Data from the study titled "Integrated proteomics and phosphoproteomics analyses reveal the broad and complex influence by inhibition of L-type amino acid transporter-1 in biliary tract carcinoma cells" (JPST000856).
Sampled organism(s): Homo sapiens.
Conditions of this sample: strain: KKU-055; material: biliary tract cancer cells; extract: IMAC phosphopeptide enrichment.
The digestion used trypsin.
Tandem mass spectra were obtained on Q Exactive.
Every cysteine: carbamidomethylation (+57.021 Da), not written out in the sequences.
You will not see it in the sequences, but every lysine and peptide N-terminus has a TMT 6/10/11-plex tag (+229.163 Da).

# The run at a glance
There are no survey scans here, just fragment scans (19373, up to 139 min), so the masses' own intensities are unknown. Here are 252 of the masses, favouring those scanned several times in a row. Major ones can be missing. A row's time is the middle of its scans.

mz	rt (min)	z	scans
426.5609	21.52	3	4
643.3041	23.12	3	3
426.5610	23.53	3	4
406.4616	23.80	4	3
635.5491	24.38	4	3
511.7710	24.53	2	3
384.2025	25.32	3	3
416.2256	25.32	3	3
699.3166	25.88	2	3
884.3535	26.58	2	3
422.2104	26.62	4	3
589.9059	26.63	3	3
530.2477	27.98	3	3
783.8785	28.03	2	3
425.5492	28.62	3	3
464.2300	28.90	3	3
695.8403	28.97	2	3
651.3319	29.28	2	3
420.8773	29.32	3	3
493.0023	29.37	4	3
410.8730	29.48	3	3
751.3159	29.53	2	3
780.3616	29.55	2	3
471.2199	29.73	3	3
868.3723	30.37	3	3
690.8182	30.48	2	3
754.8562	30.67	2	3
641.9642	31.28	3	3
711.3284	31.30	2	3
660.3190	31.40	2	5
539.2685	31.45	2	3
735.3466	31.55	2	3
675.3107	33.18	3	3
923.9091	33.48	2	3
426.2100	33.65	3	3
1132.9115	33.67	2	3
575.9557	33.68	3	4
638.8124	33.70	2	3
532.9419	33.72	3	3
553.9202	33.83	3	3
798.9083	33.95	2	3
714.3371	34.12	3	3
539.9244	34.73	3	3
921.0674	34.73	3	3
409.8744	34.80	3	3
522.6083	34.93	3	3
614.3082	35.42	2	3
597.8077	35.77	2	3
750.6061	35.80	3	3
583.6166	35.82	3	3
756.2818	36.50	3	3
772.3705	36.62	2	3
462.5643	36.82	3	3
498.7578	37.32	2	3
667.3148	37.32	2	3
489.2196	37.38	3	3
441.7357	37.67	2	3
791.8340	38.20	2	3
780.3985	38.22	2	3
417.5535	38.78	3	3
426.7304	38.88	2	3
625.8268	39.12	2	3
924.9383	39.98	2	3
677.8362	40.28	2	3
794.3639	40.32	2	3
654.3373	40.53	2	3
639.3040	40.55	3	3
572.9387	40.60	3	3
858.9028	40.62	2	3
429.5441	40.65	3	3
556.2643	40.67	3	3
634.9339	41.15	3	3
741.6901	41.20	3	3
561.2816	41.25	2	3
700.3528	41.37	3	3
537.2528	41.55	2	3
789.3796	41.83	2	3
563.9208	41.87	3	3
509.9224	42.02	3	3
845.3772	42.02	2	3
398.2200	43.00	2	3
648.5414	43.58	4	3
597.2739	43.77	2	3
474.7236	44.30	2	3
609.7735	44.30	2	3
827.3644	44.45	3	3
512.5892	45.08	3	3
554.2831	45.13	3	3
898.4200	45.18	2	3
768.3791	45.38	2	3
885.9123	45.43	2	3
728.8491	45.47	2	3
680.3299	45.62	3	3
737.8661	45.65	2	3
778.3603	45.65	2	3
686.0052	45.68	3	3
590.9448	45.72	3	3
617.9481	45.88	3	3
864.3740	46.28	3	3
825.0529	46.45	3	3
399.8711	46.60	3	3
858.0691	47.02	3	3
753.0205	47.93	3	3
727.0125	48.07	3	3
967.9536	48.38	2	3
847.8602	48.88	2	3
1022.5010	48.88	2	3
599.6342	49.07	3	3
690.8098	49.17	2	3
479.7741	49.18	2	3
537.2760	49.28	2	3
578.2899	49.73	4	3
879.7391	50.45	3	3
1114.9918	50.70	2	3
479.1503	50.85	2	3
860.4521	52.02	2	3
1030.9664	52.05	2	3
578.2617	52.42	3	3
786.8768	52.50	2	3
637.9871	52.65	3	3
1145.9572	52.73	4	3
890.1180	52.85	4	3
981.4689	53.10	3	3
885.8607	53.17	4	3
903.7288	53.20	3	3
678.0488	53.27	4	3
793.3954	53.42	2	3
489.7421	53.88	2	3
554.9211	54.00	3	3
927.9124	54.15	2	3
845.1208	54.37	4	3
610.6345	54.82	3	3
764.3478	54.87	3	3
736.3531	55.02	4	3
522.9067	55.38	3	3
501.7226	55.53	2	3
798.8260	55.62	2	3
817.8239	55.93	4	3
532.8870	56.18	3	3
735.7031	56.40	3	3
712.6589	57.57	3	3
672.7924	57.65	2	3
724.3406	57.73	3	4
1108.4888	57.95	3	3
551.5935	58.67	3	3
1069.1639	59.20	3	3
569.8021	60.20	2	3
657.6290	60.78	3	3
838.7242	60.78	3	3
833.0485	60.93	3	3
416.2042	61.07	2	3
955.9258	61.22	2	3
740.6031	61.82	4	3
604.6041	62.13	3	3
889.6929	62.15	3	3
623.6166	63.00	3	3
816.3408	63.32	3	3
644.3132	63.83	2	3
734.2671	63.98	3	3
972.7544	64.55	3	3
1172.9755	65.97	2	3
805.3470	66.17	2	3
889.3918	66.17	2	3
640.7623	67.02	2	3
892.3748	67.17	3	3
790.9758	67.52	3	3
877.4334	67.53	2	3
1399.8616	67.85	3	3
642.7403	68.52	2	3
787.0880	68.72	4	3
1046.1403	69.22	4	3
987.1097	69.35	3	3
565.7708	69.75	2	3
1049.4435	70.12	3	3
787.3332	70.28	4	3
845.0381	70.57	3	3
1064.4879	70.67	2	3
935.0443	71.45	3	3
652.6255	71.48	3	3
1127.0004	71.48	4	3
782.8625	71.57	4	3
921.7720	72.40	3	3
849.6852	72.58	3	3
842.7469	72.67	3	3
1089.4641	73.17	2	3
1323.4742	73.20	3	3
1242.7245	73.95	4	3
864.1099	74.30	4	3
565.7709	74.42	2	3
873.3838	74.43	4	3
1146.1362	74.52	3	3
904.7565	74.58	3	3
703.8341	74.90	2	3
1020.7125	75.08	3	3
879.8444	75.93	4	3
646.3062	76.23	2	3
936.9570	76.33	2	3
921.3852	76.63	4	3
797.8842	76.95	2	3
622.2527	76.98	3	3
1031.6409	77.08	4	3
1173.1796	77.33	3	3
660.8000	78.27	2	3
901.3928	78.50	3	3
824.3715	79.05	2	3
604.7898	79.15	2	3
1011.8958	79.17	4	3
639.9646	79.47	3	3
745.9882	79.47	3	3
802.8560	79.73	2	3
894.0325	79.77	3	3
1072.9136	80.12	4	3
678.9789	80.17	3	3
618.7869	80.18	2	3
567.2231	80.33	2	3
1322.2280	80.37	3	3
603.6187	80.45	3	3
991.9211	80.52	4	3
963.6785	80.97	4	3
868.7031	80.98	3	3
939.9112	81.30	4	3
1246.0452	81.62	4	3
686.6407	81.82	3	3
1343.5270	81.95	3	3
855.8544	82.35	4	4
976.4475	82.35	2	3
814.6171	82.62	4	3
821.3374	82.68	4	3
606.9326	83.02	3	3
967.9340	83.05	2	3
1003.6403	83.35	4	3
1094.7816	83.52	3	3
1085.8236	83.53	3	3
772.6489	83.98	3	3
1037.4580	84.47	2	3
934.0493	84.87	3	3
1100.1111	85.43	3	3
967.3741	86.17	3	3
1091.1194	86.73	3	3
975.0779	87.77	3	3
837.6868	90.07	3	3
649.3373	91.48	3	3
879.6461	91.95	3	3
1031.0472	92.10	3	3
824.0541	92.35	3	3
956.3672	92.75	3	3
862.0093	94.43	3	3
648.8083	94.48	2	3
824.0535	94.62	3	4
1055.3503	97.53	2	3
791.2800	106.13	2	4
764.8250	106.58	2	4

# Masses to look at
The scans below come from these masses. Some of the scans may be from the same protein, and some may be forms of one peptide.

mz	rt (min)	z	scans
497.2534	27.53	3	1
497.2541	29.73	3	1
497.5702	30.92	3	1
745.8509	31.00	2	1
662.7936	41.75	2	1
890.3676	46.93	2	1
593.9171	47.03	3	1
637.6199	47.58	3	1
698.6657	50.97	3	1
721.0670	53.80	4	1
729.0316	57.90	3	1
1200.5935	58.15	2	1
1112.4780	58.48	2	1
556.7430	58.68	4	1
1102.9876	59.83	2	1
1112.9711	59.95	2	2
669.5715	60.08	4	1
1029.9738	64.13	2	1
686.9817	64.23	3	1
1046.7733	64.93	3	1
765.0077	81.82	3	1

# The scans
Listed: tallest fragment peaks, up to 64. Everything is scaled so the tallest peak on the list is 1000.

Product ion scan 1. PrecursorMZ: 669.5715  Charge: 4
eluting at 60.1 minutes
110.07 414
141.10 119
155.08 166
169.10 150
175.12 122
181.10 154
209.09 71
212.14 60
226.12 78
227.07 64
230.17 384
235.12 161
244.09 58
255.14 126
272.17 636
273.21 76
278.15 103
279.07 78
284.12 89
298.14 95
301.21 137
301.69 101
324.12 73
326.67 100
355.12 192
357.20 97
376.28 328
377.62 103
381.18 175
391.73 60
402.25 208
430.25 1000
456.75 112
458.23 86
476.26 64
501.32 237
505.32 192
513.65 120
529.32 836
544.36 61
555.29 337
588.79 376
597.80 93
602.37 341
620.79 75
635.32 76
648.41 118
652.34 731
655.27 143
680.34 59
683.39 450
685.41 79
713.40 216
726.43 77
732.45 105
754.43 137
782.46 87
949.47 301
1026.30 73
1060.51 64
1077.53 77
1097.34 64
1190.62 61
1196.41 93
Sequence: AEVPGATGGDS[+79.9663]PHLQPAEPPGEPR
Assignment confidence: 95%
Close rivals: AEVPGAT[+79.9663]GGDSPHLQPAEPPGEPR, 5%
Positional isomers that this scan does not fully resolve.
Ion assignments (first sequence):
ion	m/z
imm. H	110.07
PA-CO internal	141.10
PG internal	155.08
PA internal	169.10
y1	175.12
QP internal	226.12
tag ion	230.17
PH internal	235.12
y2-NH3	255.14
y2	272.17
a1	273.21
y5^2	278.15
PGE internal	284.12
PAE internal	298.14
b1	301.21
y6^2	326.67
EPPG internal	381.18
a2	402.25
b2	430.25
y4	458.23
PHLQ internal	476.26
a3	501.32
b3	529.32
y5	555.29
y6-NH3	635.32
y6	652.34
b5	683.39
a6	726.43
b6	754.43
y9	949.47
y10-NH3	1060.51
y10	1077.53
y11	1190.62

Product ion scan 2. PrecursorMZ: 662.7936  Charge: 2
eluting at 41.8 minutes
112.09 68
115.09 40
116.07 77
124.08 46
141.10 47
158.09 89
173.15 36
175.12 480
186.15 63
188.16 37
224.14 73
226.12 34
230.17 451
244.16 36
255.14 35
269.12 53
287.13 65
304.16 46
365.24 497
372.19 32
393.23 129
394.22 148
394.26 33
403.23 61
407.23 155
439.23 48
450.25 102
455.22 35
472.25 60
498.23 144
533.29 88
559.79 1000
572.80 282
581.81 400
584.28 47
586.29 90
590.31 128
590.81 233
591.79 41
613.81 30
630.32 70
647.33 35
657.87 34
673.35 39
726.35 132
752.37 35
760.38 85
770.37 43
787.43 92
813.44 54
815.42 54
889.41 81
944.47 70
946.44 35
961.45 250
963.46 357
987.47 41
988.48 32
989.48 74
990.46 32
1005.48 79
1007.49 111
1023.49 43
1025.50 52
Sequence: YGM[+15.9949]GTS[+79.9663]VER
Assignment confidence: 90%
Close rivals: YGM[+15.9949]GT[+79.9663]SVER, 10%
Positional isomers that this scan does not fully resolve.
Ion assignments (first sequence):
ion	m/z
imm. R-NH3	112.09
y1-NH3	158.09
y1	175.12
tag ion	230.17
y2-NH3	287.13
y2	304.16
a1	365.24
b1	393.23
y3	403.23
b2	450.25
y4-H3PO4	472.25
b3-CH4SO	533.29
b4-CH4SO	590.31
p-H3PO4^2	613.81
y6-H3PO4	630.32

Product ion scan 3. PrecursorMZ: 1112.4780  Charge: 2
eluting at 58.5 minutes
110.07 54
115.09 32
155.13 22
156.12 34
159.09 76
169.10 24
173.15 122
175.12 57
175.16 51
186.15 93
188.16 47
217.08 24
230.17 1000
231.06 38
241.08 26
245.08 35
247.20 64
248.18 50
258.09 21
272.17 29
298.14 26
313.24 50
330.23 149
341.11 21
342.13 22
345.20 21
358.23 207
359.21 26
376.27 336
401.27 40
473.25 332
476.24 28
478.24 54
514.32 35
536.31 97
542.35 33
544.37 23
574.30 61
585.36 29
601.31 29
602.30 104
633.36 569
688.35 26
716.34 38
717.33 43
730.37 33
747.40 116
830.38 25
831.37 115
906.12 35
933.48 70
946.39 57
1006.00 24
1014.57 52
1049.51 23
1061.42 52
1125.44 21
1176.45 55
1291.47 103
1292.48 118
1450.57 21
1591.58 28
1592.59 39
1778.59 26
Sequence: QDENDDDDDWNPCK
Assignment confidence: 99%
Ion assignments:
ion	m/z
imm. W	159.09
DE-CO internal	217.08
tag ion	230.17
DD internal	231.06
DE internal	245.08
PC internal	258.09
a1	330.23
b1	358.23
y1	376.27
b2	473.25
y2	536.31
a3	574.30
b3	602.30
y3	633.36
a4	688.35
b4	716.34
y4-NH3	730.37
y4	747.40
b5	831.37
y5	933.48
b6	946.39
b7	1061.42
b8	1176.45
b9	1291.47
b9 isotope	1292.48
b11	1591.58
b11 isotope	1592.59

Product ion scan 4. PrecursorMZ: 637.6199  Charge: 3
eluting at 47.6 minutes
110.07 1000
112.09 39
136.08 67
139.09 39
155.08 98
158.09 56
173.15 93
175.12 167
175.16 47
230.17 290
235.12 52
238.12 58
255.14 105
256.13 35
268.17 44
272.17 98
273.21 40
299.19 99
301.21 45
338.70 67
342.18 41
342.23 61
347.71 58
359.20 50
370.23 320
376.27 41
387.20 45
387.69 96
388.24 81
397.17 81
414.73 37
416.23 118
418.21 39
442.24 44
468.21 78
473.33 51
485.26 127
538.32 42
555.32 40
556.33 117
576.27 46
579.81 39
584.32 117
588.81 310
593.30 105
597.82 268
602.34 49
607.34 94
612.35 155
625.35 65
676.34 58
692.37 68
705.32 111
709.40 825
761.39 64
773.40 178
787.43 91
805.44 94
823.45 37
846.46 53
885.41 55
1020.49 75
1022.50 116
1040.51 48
Sequence: S[+79.9663]APASPT[+79.9663]HPGLM[+15.9949]SPR
Assignment confidence: 70%
Close rivals: SAPAS[+79.9663]PT[+79.9663]HPGLM[+15.9949]SPR, 15%; S[+79.9663]APAS[+79.9663]PTHPGLM[+15.9949]SPR, 10%
Positional isomers that this scan does not fully resolve.
Ion assignments (first sequence):
ion	m/z
imm. H	110.07
imm. R-NH3	112.09
y1-NH3	158.09
y1	175.12
tag ion	230.17
PAS-H2O internal	238.12
y2-NH3	255.14
PAS internal	256.13
PGL internal	268.17
y2	272.17
y3-NH3	342.18
y3	359.20
b2-H3PO4	370.23
y7^2	387.20
b1	397.17
y4-CH4SO	442.24
b2	468.21
b4-H3PO4	538.32
y5-CH4SO	555.32
y6-CH4SO	612.35
b5-H3PO4	625.35
y6	676.34
b5-H2O	705.32
y7-CH4SO	709.40
y7	773.40
y8-CH4SO	846.46

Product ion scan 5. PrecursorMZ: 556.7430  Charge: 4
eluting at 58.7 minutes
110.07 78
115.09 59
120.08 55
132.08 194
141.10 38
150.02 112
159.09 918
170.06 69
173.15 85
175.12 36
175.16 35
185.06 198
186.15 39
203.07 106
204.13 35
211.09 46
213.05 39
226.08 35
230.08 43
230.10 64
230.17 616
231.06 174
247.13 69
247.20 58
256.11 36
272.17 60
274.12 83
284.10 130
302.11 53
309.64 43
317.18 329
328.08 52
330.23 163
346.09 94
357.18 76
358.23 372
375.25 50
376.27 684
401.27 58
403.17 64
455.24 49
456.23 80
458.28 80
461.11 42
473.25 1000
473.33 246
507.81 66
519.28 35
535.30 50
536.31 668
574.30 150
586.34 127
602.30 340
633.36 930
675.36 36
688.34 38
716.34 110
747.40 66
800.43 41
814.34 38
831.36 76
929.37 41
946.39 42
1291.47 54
Same neutral mass as scan 3, at another charge and at about the same time. The peaks in common include that scan's b4, b5, b6, b9, y1, y2, y3 and y4.
Sequence: QDENDDDDDWNPCK
Assignment confidence: 99%
Ion assignments:
ion	m/z
imm. W	159.09
DD-CO internal	203.07
ND internal	230.08
tag ion	230.17
DD internal	231.06
DW-CO internal	274.12
DW internal	302.11
y3^2	317.18
a1	330.23
DDD internal	346.09
b1	358.23
y1	376.27
b2-H2O	455.24
b2-NH3	456.23
DDDD internal	461.11
b2	473.25
y2-NH3	519.28
y2	536.31
a3	574.30
b3	602.30
y3	633.36
a4	688.34
b4	716.34
y4	747.40
b5-NH3	814.34
b5	831.36
b6-NH3	929.37
b6	946.39
b9	1291.47

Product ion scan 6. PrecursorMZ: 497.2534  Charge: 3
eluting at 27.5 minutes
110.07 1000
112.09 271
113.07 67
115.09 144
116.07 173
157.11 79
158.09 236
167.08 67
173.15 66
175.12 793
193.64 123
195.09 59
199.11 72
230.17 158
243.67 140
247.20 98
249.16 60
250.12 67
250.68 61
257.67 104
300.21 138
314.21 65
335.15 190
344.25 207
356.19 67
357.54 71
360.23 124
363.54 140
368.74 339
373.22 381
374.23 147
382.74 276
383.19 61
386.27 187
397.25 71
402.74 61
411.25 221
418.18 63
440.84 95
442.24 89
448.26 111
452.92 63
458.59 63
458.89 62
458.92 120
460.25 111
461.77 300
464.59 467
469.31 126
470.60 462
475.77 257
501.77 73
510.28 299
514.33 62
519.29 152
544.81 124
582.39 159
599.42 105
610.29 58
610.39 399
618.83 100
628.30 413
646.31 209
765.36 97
Sequence: RQLHGES[+79.9663]PTR
Assignment confidence: 99%
Ion assignments:
ion	m/z
imm. H	110.07
imm. R-NH3	112.09
y1-H2O	157.11
y1-NH3	158.09
y1	175.12
b1^2	193.64
HG internal	195.09
PT internal	199.11
tag ion	230.17
b2-NH3^2	249.16
b2^2	257.67
b3^2	314.21
y3-NH3	356.19
y3	373.22
b4-NH3^2	374.23
b4^2	382.74
y7-H3PO4^2	383.19
b1	386.27
b5-NH3^2	402.74
b5^2	411.25
y4-H3PO4	442.24
p-H3PO4^3	464.59
b6^2	475.77
b7-H3PO4^2	510.28
b2	514.33
a3	599.42
b3-NH3	610.39
y6-H3PO4	628.30
y7-H3PO4	765.36

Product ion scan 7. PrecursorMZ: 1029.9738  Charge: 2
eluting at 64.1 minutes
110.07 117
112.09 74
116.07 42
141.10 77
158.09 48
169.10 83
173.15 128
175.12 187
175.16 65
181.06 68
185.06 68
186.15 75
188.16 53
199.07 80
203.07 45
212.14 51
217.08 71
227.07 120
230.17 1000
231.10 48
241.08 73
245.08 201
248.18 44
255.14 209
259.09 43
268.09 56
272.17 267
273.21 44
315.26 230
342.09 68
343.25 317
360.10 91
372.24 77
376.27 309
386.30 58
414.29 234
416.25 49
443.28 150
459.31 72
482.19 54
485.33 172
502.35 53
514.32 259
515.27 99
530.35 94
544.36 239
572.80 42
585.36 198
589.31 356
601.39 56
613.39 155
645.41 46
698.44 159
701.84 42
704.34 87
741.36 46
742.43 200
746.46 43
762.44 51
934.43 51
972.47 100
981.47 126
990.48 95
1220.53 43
Sequence: LAAQES[+79.9663]SETEDMSVPR
Assignment confidence: 50%
Close rivals: LAAQESS[+79.9663]ETEDMSVPR, 40%
Positional isomers that this scan does not fully resolve.
Ion assignments (first sequence):
ion	m/z
imm. R-NH3	112.09
y1-NH3	158.09
y1	175.12
tag ion	230.17
y2-NH3	255.14
y2	272.17
a1	315.26
b1	343.25
a2	386.30
b2	414.29
b3	485.33
y5	589.31
b4	613.39
y6	704.34
b5	742.43
y8	934.43

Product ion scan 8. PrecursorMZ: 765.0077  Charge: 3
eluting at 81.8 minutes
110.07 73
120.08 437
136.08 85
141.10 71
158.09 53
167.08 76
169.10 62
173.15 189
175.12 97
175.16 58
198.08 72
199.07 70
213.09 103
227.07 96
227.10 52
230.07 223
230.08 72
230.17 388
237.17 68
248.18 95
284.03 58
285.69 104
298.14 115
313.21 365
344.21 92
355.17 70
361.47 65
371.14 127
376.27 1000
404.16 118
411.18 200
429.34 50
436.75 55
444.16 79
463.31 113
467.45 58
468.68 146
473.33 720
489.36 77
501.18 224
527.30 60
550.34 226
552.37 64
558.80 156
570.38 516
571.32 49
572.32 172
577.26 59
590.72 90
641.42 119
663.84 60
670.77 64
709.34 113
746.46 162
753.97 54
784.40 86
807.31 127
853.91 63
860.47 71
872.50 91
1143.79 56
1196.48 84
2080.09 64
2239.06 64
Sequence: T[+79.9663]PS[+79.9663]DDEEDNLFAPPK
Assignment confidence: 99%
Ion assignments:
ion	m/z
imm. F	120.08
tag ion	230.17
y2^2	237.17
y3^2	285.69
y1	376.27
b1	411.18
y2	473.33
y3-H2O	552.37
y3	570.38
b3-H3PO4	577.26
y4	641.42
b5-H3PO4	807.31

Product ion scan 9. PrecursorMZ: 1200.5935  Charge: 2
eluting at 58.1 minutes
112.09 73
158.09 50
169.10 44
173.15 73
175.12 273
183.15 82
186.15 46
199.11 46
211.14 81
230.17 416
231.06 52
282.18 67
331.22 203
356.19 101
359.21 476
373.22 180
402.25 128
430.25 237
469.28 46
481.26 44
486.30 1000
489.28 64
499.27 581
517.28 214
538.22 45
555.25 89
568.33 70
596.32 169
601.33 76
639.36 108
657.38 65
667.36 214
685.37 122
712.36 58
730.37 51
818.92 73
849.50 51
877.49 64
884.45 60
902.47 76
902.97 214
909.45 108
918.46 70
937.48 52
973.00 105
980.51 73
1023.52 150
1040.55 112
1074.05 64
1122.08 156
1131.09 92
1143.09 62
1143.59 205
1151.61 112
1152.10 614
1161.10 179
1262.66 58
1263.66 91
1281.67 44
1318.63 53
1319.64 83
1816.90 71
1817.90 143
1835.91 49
Sequence: EAS[+79.9663]PAPLAQGEPGREDLPTR
Assignment confidence: 99%
Ion assignments:
ion	m/z
imm. R-NH3	112.09
y1-NH3	158.09
PA internal	169.10
y1	175.12
PL-CO internal	183.15
PT internal	199.11
PL internal	211.14
tag ion	230.17
APL internal	282.18
a1	331.22
y3-NH3	356.19
b1	359.21
y3	373.22
a2	402.25
b2	430.25
y4-NH3	469.28
y4	486.30
b3-H3PO4	499.27
PGRED internal	555.25
b4-H3PO4	596.32
y5	601.33
b5-H3PO4	667.36
y6-H2O	712.36
y6	730.37
b7-H3PO4	877.49
y17^2	902.47
y9-NH3	1023.52
y9	1040.55
p-H3PO4^2	1151.61
b11-H3PO4	1262.66
b16-H3PO4	1816.90
b16-H3PO4 isotope	1817.90

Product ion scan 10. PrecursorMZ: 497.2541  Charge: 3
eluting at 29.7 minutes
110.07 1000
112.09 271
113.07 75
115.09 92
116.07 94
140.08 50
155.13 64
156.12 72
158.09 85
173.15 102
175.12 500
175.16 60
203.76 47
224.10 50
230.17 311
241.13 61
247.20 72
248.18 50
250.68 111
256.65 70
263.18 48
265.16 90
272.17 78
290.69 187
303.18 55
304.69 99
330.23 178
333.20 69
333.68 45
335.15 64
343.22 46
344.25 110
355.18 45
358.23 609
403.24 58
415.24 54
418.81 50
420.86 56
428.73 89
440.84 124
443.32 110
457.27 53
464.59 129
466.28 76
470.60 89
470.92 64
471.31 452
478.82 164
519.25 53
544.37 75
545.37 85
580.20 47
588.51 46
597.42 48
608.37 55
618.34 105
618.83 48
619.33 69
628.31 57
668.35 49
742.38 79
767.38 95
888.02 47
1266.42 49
Sequence: QLHGES[+79.9663]PTRR
Assignment confidence: 98%
Ion assignments:
ion	m/z
imm. H	110.07
imm. R-NH3	112.09
y1-NH3	158.09
y1	175.12
tag ion	230.17
y4-NH3^2	256.65
y4^2	265.16
b3^2	304.69
a1	330.23
b4^2	333.20
b1	358.23
y3-NH3	415.24
a2	443.32
p-H3PO4^3	464.59
b2	471.31
b3	608.37

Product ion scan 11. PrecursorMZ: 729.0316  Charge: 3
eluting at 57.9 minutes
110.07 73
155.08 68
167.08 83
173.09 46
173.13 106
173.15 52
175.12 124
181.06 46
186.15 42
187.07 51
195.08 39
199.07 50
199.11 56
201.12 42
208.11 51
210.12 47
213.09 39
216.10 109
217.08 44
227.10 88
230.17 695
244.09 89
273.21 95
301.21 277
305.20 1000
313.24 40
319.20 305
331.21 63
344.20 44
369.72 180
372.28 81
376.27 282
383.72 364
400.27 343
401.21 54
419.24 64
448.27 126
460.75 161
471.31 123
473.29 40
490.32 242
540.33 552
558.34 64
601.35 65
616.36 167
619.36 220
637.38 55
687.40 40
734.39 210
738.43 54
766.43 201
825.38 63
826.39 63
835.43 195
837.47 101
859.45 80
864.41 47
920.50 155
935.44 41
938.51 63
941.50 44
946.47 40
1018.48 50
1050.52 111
Sequence: AVAS[+79.9663]PEATVSQTDENK
Assignment confidence: 99%
Ion assignments:
ion	m/z
tag ion	230.17
a1	273.21
b1	301.21
a2	372.28
y1	376.27
b2	400.27
b3	471.31
y2-NH3	473.29
y2	490.32
b4-H3PO4	540.33
y3-H2O	601.35
y3	619.36
b5-H3PO4	637.38
y4	734.39
b6-H3PO4	766.43
y5	835.43
b7-H3PO4	837.47
b6	864.41
b7	935.44
b8-H3PO4	938.51
y6-NH3	946.47
b8-H2O	1018.48
y7	1050.52

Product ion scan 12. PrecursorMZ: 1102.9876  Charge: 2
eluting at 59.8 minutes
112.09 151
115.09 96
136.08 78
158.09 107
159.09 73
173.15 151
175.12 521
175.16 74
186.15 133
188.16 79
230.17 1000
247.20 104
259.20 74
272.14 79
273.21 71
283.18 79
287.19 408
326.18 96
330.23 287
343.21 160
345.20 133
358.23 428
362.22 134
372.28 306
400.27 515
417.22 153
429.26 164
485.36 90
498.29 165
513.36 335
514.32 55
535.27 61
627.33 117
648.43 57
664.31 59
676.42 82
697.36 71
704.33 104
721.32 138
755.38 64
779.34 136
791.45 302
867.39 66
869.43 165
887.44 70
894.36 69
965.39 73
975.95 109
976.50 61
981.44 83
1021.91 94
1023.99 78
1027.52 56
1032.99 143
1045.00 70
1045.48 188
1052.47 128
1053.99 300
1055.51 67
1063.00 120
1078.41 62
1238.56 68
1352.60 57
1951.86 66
Sequence: QAS[+79.9663]EQNWANYSAEQNR
Assignment confidence: 90%
Ion assignments:
ion	m/z
imm. R-NH3	112.09
imm. Y	136.08
y1-NH3	158.09
imm. W	159.09
y1	175.12
tag ion	230.17
y2-NH3	272.14
a1	330.23
b1	358.23
y3	417.22
b2	429.26
b3-H3PO4	498.29
b4-H3PO4	627.33
y6	704.33
b5-H3PO4	755.38
y7	867.39
b6-H3PO4	869.43
y8	981.44
y9	1052.47
p-H3PO4^2	1053.99
b7-H3PO4	1055.51
y10	1238.56
y11	1352.60

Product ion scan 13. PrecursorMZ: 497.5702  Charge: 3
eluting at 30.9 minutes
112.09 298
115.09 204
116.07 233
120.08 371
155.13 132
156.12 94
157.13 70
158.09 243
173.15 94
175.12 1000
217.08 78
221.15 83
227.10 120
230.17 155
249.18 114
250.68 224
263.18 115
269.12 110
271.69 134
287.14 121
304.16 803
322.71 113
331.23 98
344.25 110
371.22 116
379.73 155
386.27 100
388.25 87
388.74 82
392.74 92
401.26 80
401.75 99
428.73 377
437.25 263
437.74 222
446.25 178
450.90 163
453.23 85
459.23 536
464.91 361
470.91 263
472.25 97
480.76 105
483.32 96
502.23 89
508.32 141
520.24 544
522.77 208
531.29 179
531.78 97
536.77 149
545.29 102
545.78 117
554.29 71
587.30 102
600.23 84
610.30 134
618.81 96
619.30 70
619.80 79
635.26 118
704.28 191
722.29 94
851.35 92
Sequence: RRFS[+79.9663]DSEER
Assignment confidence: 99%
Ion assignments:
ion	m/z
imm. R-NH3	112.09
imm. F	120.08
y1-NH3	158.09
y1	175.12
SE internal	217.08
tag ion	230.17
b2-NH3^2	263.18
b2^2	271.69
y2-NH3	287.14
y2	304.16
b4-H3PO4^2	379.73
b1	386.27
b5-H3PO4^2	437.25
p-H3PO4^3	464.91
b6-H3PO4^2	480.76
y4-H2O	502.23
y4	520.24
b7-H3PO4^2	545.29
y5	635.26
y6-H3PO4	704.28
y7-H3PO4	851.35

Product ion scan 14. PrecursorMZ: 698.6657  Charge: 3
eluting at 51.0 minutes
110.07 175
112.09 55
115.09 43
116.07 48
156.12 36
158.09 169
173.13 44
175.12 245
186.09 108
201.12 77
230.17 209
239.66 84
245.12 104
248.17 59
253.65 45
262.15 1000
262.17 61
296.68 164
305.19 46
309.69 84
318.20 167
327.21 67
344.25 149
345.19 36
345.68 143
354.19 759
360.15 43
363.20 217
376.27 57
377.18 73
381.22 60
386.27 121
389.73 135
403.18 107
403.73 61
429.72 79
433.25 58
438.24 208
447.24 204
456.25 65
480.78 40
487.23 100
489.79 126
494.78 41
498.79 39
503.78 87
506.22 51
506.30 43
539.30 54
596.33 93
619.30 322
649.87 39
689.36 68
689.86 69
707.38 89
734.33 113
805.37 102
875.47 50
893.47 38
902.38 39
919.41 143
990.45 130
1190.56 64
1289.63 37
Sequence: RHS[+79.9663]DVSLANADLEDSR
Assignment confidence: 99%
Ion assignments:
ion	m/z
imm. H	110.07
imm. R-NH3	112.09
y1-NH3	158.09
SL-CO internal	173.13
y1	175.12
AN internal	186.09
SL internal	201.12
tag ion	230.17
y2-NH3	245.12
b2-NH3^2	253.65
y2	262.15
b2^2	262.17
b3-H3PO4^2	296.68
b4-H3PO4^2	354.19
y3-NH3	360.15
y3	377.18
b1	386.27
b4^2	403.18
b5-H3PO4^2	403.73
b6-H3PO4^2	447.24
b6-H2O^2	487.23
b7-H3PO4^2	503.78
y4	506.22
b2-NH3	506.30
b8-H3PO4^2	539.30
b9-H3PO4^2	596.33
y5	619.30
b11-H3PO4^2	689.36
b11-H3PO4^2 isotope	689.86
b4-H3PO4	707.38
y6	734.33
b6-H3PO4	893.47
y8-NH3	902.38
y8	919.41
y9	990.45
y11	1190.56

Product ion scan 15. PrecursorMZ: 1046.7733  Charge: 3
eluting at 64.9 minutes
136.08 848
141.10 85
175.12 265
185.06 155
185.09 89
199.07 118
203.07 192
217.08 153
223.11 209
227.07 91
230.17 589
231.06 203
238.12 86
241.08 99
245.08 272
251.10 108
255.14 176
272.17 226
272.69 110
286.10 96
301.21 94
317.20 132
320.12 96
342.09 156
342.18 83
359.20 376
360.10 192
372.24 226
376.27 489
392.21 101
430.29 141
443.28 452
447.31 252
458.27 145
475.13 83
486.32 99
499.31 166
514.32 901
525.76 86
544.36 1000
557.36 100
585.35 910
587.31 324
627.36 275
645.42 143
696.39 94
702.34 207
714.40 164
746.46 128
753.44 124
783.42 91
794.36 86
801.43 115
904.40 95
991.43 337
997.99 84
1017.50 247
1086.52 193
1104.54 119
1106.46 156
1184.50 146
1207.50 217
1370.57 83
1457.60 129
Sequence: SIS[+79.9663]QSSTDSYSSAASYTDSSDDEVSPR
Assignment confidence: 95%
Ion assignments:
ion	m/z
imm. Y	136.08
y1	175.12
tag ion	230.17
y2-NH3	255.14
y2	272.17
b1	317.20
DDE-H2O internal	342.09
y3-NH3	342.18
y3	359.20
DDE internal	360.10
b2	430.29
y4	458.27
b3-H3PO4	499.31
y5	587.31
b4-H3PO4	627.36
y6	702.34
b5-H3PO4	714.40
b5-H2O	794.36
b6-H3PO4	801.43
y8	904.40
y9	991.43
b8-H3PO4	1017.50
b9-H3PO4	1104.54
y10	1106.46
b9-H2O	1184.50
y11	1207.50
y12	1370.57
y13	1457.60

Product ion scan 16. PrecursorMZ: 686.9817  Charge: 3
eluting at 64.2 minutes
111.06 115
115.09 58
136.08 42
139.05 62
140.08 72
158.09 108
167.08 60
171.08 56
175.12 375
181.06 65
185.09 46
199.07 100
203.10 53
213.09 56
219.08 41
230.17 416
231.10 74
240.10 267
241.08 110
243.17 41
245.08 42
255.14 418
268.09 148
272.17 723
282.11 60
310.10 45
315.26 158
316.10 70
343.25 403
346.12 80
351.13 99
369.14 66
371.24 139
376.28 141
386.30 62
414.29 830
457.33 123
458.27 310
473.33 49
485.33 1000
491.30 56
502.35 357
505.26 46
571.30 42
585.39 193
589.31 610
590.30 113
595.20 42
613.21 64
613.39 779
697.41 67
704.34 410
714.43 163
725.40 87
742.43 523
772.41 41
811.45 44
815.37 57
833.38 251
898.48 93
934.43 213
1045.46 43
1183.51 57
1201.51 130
Sequence: LAAQESS[+79.9663]ETEDMSVPR
Assignment confidence: 60%
Close rivals: LAAQES[+79.9663]SETEDMSVPR, 35%
Positional isomers that this scan does not fully resolve.
Ion assignments (first sequence):
ion	m/z
y1-NH3	158.09
y1	175.12
ET-CO internal	203.10
ET-H2O internal	213.09
MS internal	219.08
tag ion	230.17
ET internal	231.10
ED internal	245.08
y2-NH3	255.14
y2	272.17
a1	315.26
b1	343.25
TED internal	346.12
y3	371.24
a2	386.30
b2	414.29
a3	457.33
y4	458.27
b3	485.33
y5-H2O	571.30
a4	585.39
y5	589.31
b4	613.39
y6	704.34
a5	714.43
b5-NH3	725.40
b5	742.43
b6-H2O	811.45
y7-H2O	815.37
y7	833.38
b7-H3PO4	898.48
y8	934.43
y9-H2O	1045.46

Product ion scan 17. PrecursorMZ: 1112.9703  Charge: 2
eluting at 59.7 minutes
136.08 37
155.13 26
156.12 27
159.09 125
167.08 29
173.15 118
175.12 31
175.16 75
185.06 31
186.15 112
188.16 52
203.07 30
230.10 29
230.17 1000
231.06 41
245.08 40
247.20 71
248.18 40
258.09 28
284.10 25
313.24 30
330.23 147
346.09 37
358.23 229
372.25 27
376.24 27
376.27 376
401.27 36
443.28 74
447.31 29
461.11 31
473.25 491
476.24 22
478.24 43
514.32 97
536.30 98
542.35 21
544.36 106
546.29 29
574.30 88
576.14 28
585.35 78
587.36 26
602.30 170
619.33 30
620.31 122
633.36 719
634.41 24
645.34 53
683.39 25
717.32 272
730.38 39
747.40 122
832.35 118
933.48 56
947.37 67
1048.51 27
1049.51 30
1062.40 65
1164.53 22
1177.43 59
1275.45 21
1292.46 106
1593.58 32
Against scan 5, the neutral mass is about 0.98 Da heavier. The peaks in common include that scan's b1, b2, b3, y1, y2, y3 and y4. Shifted by that mass: that scan's b4 to 717.32, b5 to 832.35, b6 to 947.37, b9 to 1292.46.
Sequence: QDEN[+0.9840]DDDDDWNPCK
Assignment confidence: 99%
Ion assignments:
ion	m/z
imm. W	159.09
N[+0.9840]D-CO internal	203.07
PC-CO internal	230.10
tag ion	230.17
N[+0.9840]D internal	231.06
DE internal	245.08
PC internal	258.09
a1	330.23
N[+0.9840]DD internal	346.09
b1	358.23
y1	376.27
N[+0.9840]DDD internal	461.11
b2	473.25
y2	536.30
a3	574.30
b3	602.30
y3	633.36
b4	717.32
y4-NH3	730.38
y4	747.40
b5	832.35
y5	933.48
b6	947.37
y6	1048.51
y6 isotope	1049.51
b7	1062.40
b8	1177.43
b9	1292.46

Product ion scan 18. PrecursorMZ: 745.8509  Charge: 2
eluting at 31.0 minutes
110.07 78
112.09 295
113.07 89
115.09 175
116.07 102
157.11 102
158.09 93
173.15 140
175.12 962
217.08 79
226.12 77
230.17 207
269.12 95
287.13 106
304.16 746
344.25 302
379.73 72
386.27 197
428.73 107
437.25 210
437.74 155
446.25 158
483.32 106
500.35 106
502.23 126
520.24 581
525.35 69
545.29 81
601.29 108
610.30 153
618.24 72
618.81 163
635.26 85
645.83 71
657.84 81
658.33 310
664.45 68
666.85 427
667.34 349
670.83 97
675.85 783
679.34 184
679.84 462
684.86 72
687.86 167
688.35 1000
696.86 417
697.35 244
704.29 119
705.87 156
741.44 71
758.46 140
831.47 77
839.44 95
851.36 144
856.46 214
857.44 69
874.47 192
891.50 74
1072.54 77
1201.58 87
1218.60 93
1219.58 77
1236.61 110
Same neutral mass as scan 13, at another charge and at about the same time. Shared peaks include that scan's b1, y1, y2, y4 and y5.
Sequence: RRFS[+79.9663]DSEER
Assignment confidence: 95%
Ion assignments:
ion	m/z
imm. R-NH3	112.09
y1-H2O	157.11
y1-NH3	158.09
y1	175.12
tag ion	230.17
y2-NH3	287.13
y2	304.16
b4-H3PO4^2	379.73
b1	386.27
b5-H3PO4^2	437.25
y4-H2O	502.23
y4	520.24
b2-NH3	525.35
b7-H3PO4^2	545.29
y5-NH3	618.24
y5	635.26
p-H3PO4^2	696.86
y6-H3PO4	704.29
b4-H3PO4	758.46
y7-H3PO4	851.36
b8-H3PO4	1218.60

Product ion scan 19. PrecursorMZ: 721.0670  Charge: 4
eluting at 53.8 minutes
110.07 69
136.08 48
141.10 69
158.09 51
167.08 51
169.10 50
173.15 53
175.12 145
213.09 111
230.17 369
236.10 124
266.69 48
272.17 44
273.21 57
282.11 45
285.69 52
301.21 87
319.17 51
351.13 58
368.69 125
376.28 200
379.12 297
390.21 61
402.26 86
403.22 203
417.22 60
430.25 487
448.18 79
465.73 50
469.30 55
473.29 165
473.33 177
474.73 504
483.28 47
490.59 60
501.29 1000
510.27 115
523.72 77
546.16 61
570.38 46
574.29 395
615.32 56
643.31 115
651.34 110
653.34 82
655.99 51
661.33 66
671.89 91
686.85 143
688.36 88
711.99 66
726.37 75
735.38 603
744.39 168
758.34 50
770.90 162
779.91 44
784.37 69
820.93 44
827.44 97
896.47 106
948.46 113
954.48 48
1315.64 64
Sequence: unknown

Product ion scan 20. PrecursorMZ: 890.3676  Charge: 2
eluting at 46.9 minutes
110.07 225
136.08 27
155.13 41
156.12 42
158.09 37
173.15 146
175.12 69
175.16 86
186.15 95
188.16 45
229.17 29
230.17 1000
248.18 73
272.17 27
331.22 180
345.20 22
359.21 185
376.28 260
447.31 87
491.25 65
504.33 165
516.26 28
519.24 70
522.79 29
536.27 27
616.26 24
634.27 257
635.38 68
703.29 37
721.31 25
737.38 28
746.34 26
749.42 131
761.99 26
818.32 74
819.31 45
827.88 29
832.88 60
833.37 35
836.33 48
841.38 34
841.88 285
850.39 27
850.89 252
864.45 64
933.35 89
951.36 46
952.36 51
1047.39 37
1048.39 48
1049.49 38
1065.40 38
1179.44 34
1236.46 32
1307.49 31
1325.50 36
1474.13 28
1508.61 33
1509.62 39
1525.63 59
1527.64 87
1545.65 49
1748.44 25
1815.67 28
Sequence: ECDS[+79.9663]DDNMGAK
Assignment confidence: 99%
Ion assignments:
ion	m/z
tag ion	230.17
a1	331.22
b1	359.21
y1	376.28
y2	447.31
a2	491.25
y3	504.33
b2	519.24
b3-H2O	616.26
b3	634.27
y4	635.38
b4-H3PO4	703.29
y5	749.42
b5-H3PO4	818.32
p-H3PO4^2	841.38
y6	864.45
b6-H3PO4	933.35
b7-H3PO4	1047.39
b7-H3PO4 isotope	1048.39

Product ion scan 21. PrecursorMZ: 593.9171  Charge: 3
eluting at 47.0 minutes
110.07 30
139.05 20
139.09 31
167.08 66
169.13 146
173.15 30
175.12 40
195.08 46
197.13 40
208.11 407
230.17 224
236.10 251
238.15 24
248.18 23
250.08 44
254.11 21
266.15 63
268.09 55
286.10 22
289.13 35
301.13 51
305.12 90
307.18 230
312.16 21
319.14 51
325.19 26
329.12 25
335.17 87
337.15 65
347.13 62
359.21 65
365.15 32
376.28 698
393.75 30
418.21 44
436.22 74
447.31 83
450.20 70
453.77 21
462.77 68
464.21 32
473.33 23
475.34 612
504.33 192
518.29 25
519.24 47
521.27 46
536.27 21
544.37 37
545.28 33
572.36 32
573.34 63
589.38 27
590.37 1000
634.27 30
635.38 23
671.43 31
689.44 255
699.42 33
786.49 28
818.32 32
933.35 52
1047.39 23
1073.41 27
The same neutral mass as scan 20, in a different charge state and at about the same time. Recurring here: that scan's b1, b2, b3, y1, y2, y3 and y4.
Sequence: ECDS[+79.9663]DDNMGAK
Assignment confidence: 99%
Ion assignments:
ion	m/z
tag ion	230.17
b1	359.21
y1	376.28
y2	447.31
y3	504.33
b2	519.24
b3	634.27
y4	635.38
b5-H3PO4	818.32
b6-H3PO4	933.35
b7-H3PO4	1047.39

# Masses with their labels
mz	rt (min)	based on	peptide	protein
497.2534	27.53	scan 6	RQLHGES[+79.9663]PTR	RIMS2
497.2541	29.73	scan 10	QLHGES[+79.9663]PTRR	RIMS2
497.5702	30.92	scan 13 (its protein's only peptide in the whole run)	RRFS[+79.9663]DSEER	N4BP1 (rests on one peptide)
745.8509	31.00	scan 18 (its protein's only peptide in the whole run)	RRFS[+79.9663]DSEER	N4BP1 (rests on one peptide)
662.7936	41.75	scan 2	YGM[+15.9949]GTS[+79.9663]VER (site uncertain)	PDHA1
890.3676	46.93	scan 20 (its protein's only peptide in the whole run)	ECDS[+79.9663]DDNMGAK	ZNF451 (rests on one peptide)
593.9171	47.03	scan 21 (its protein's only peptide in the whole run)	ECDS[+79.9663]DDNMGAK	ZNF451 (rests on one peptide)
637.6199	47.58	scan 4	S[+79.9663]APASPT[+79.9663]HPGLM[+15.9949]SPR (site uncertain)	FOXK1
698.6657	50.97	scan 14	RHS[+79.9663]DVSLANADLEDSR	RIMS2
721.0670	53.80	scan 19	unknown	-
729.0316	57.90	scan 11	AVAS[+79.9663]PEATVSQTDENK	WASHC2A (or a close relative)
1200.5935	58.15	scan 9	EAS[+79.9663]PAPLAQGEPGREDLPTR	PHRF1
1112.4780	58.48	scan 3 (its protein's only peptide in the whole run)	QDENDDDDDWNPCK	KPNB1 (rests on one peptide)
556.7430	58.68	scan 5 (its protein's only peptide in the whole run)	QDENDDDDDWNPCK	KPNB1 (rests on one peptide)
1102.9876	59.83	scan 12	QAS[+79.9663]EQNWANYSAEQNR	GJA1
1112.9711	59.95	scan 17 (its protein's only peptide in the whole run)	QDEN[+0.9840]DDDDDWNPCK	KPNB1 (rests on one peptide)
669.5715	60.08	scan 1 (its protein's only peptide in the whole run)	AEVPGATGGDS[+79.9663]PHLQPAEPPGEPR (site uncertain)	MYEF2 (rests on one peptide)
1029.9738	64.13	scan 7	LAAQES[+79.9663]SETEDMSVPR (site uncertain)	WASHC2A
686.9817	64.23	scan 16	LAAQESS[+79.9663]ETEDMSVPR (site uncertain)	WASHC2A
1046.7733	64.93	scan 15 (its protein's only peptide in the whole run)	SIS[+79.9663]QSSTDSYSSAASYTDSSDDEVSPR	AHCYL1 (rests on one peptide)
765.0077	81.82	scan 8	T[+79.9663]PS[+79.9663]DDEEDNLFAPPK	WASHC2A (or a close relative)

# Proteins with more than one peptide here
- Scans 6, 10 and 14: 3 peptides of Regulating synaptic membrane exocytosis protein 2 (RIMS2, Q9UQ26). These scans cover residues 398-413 and 950-960 of its 1411 residues.
- Scans 7, 8, 11 and 16: 3 peptides of WASH complex subunit 2A (WASHC2A, Q641Q2). These scans cover residues 331-345, 495-510 and 1048-1063 of its 1341 residues. 2 of the peptides could also come from a close relative.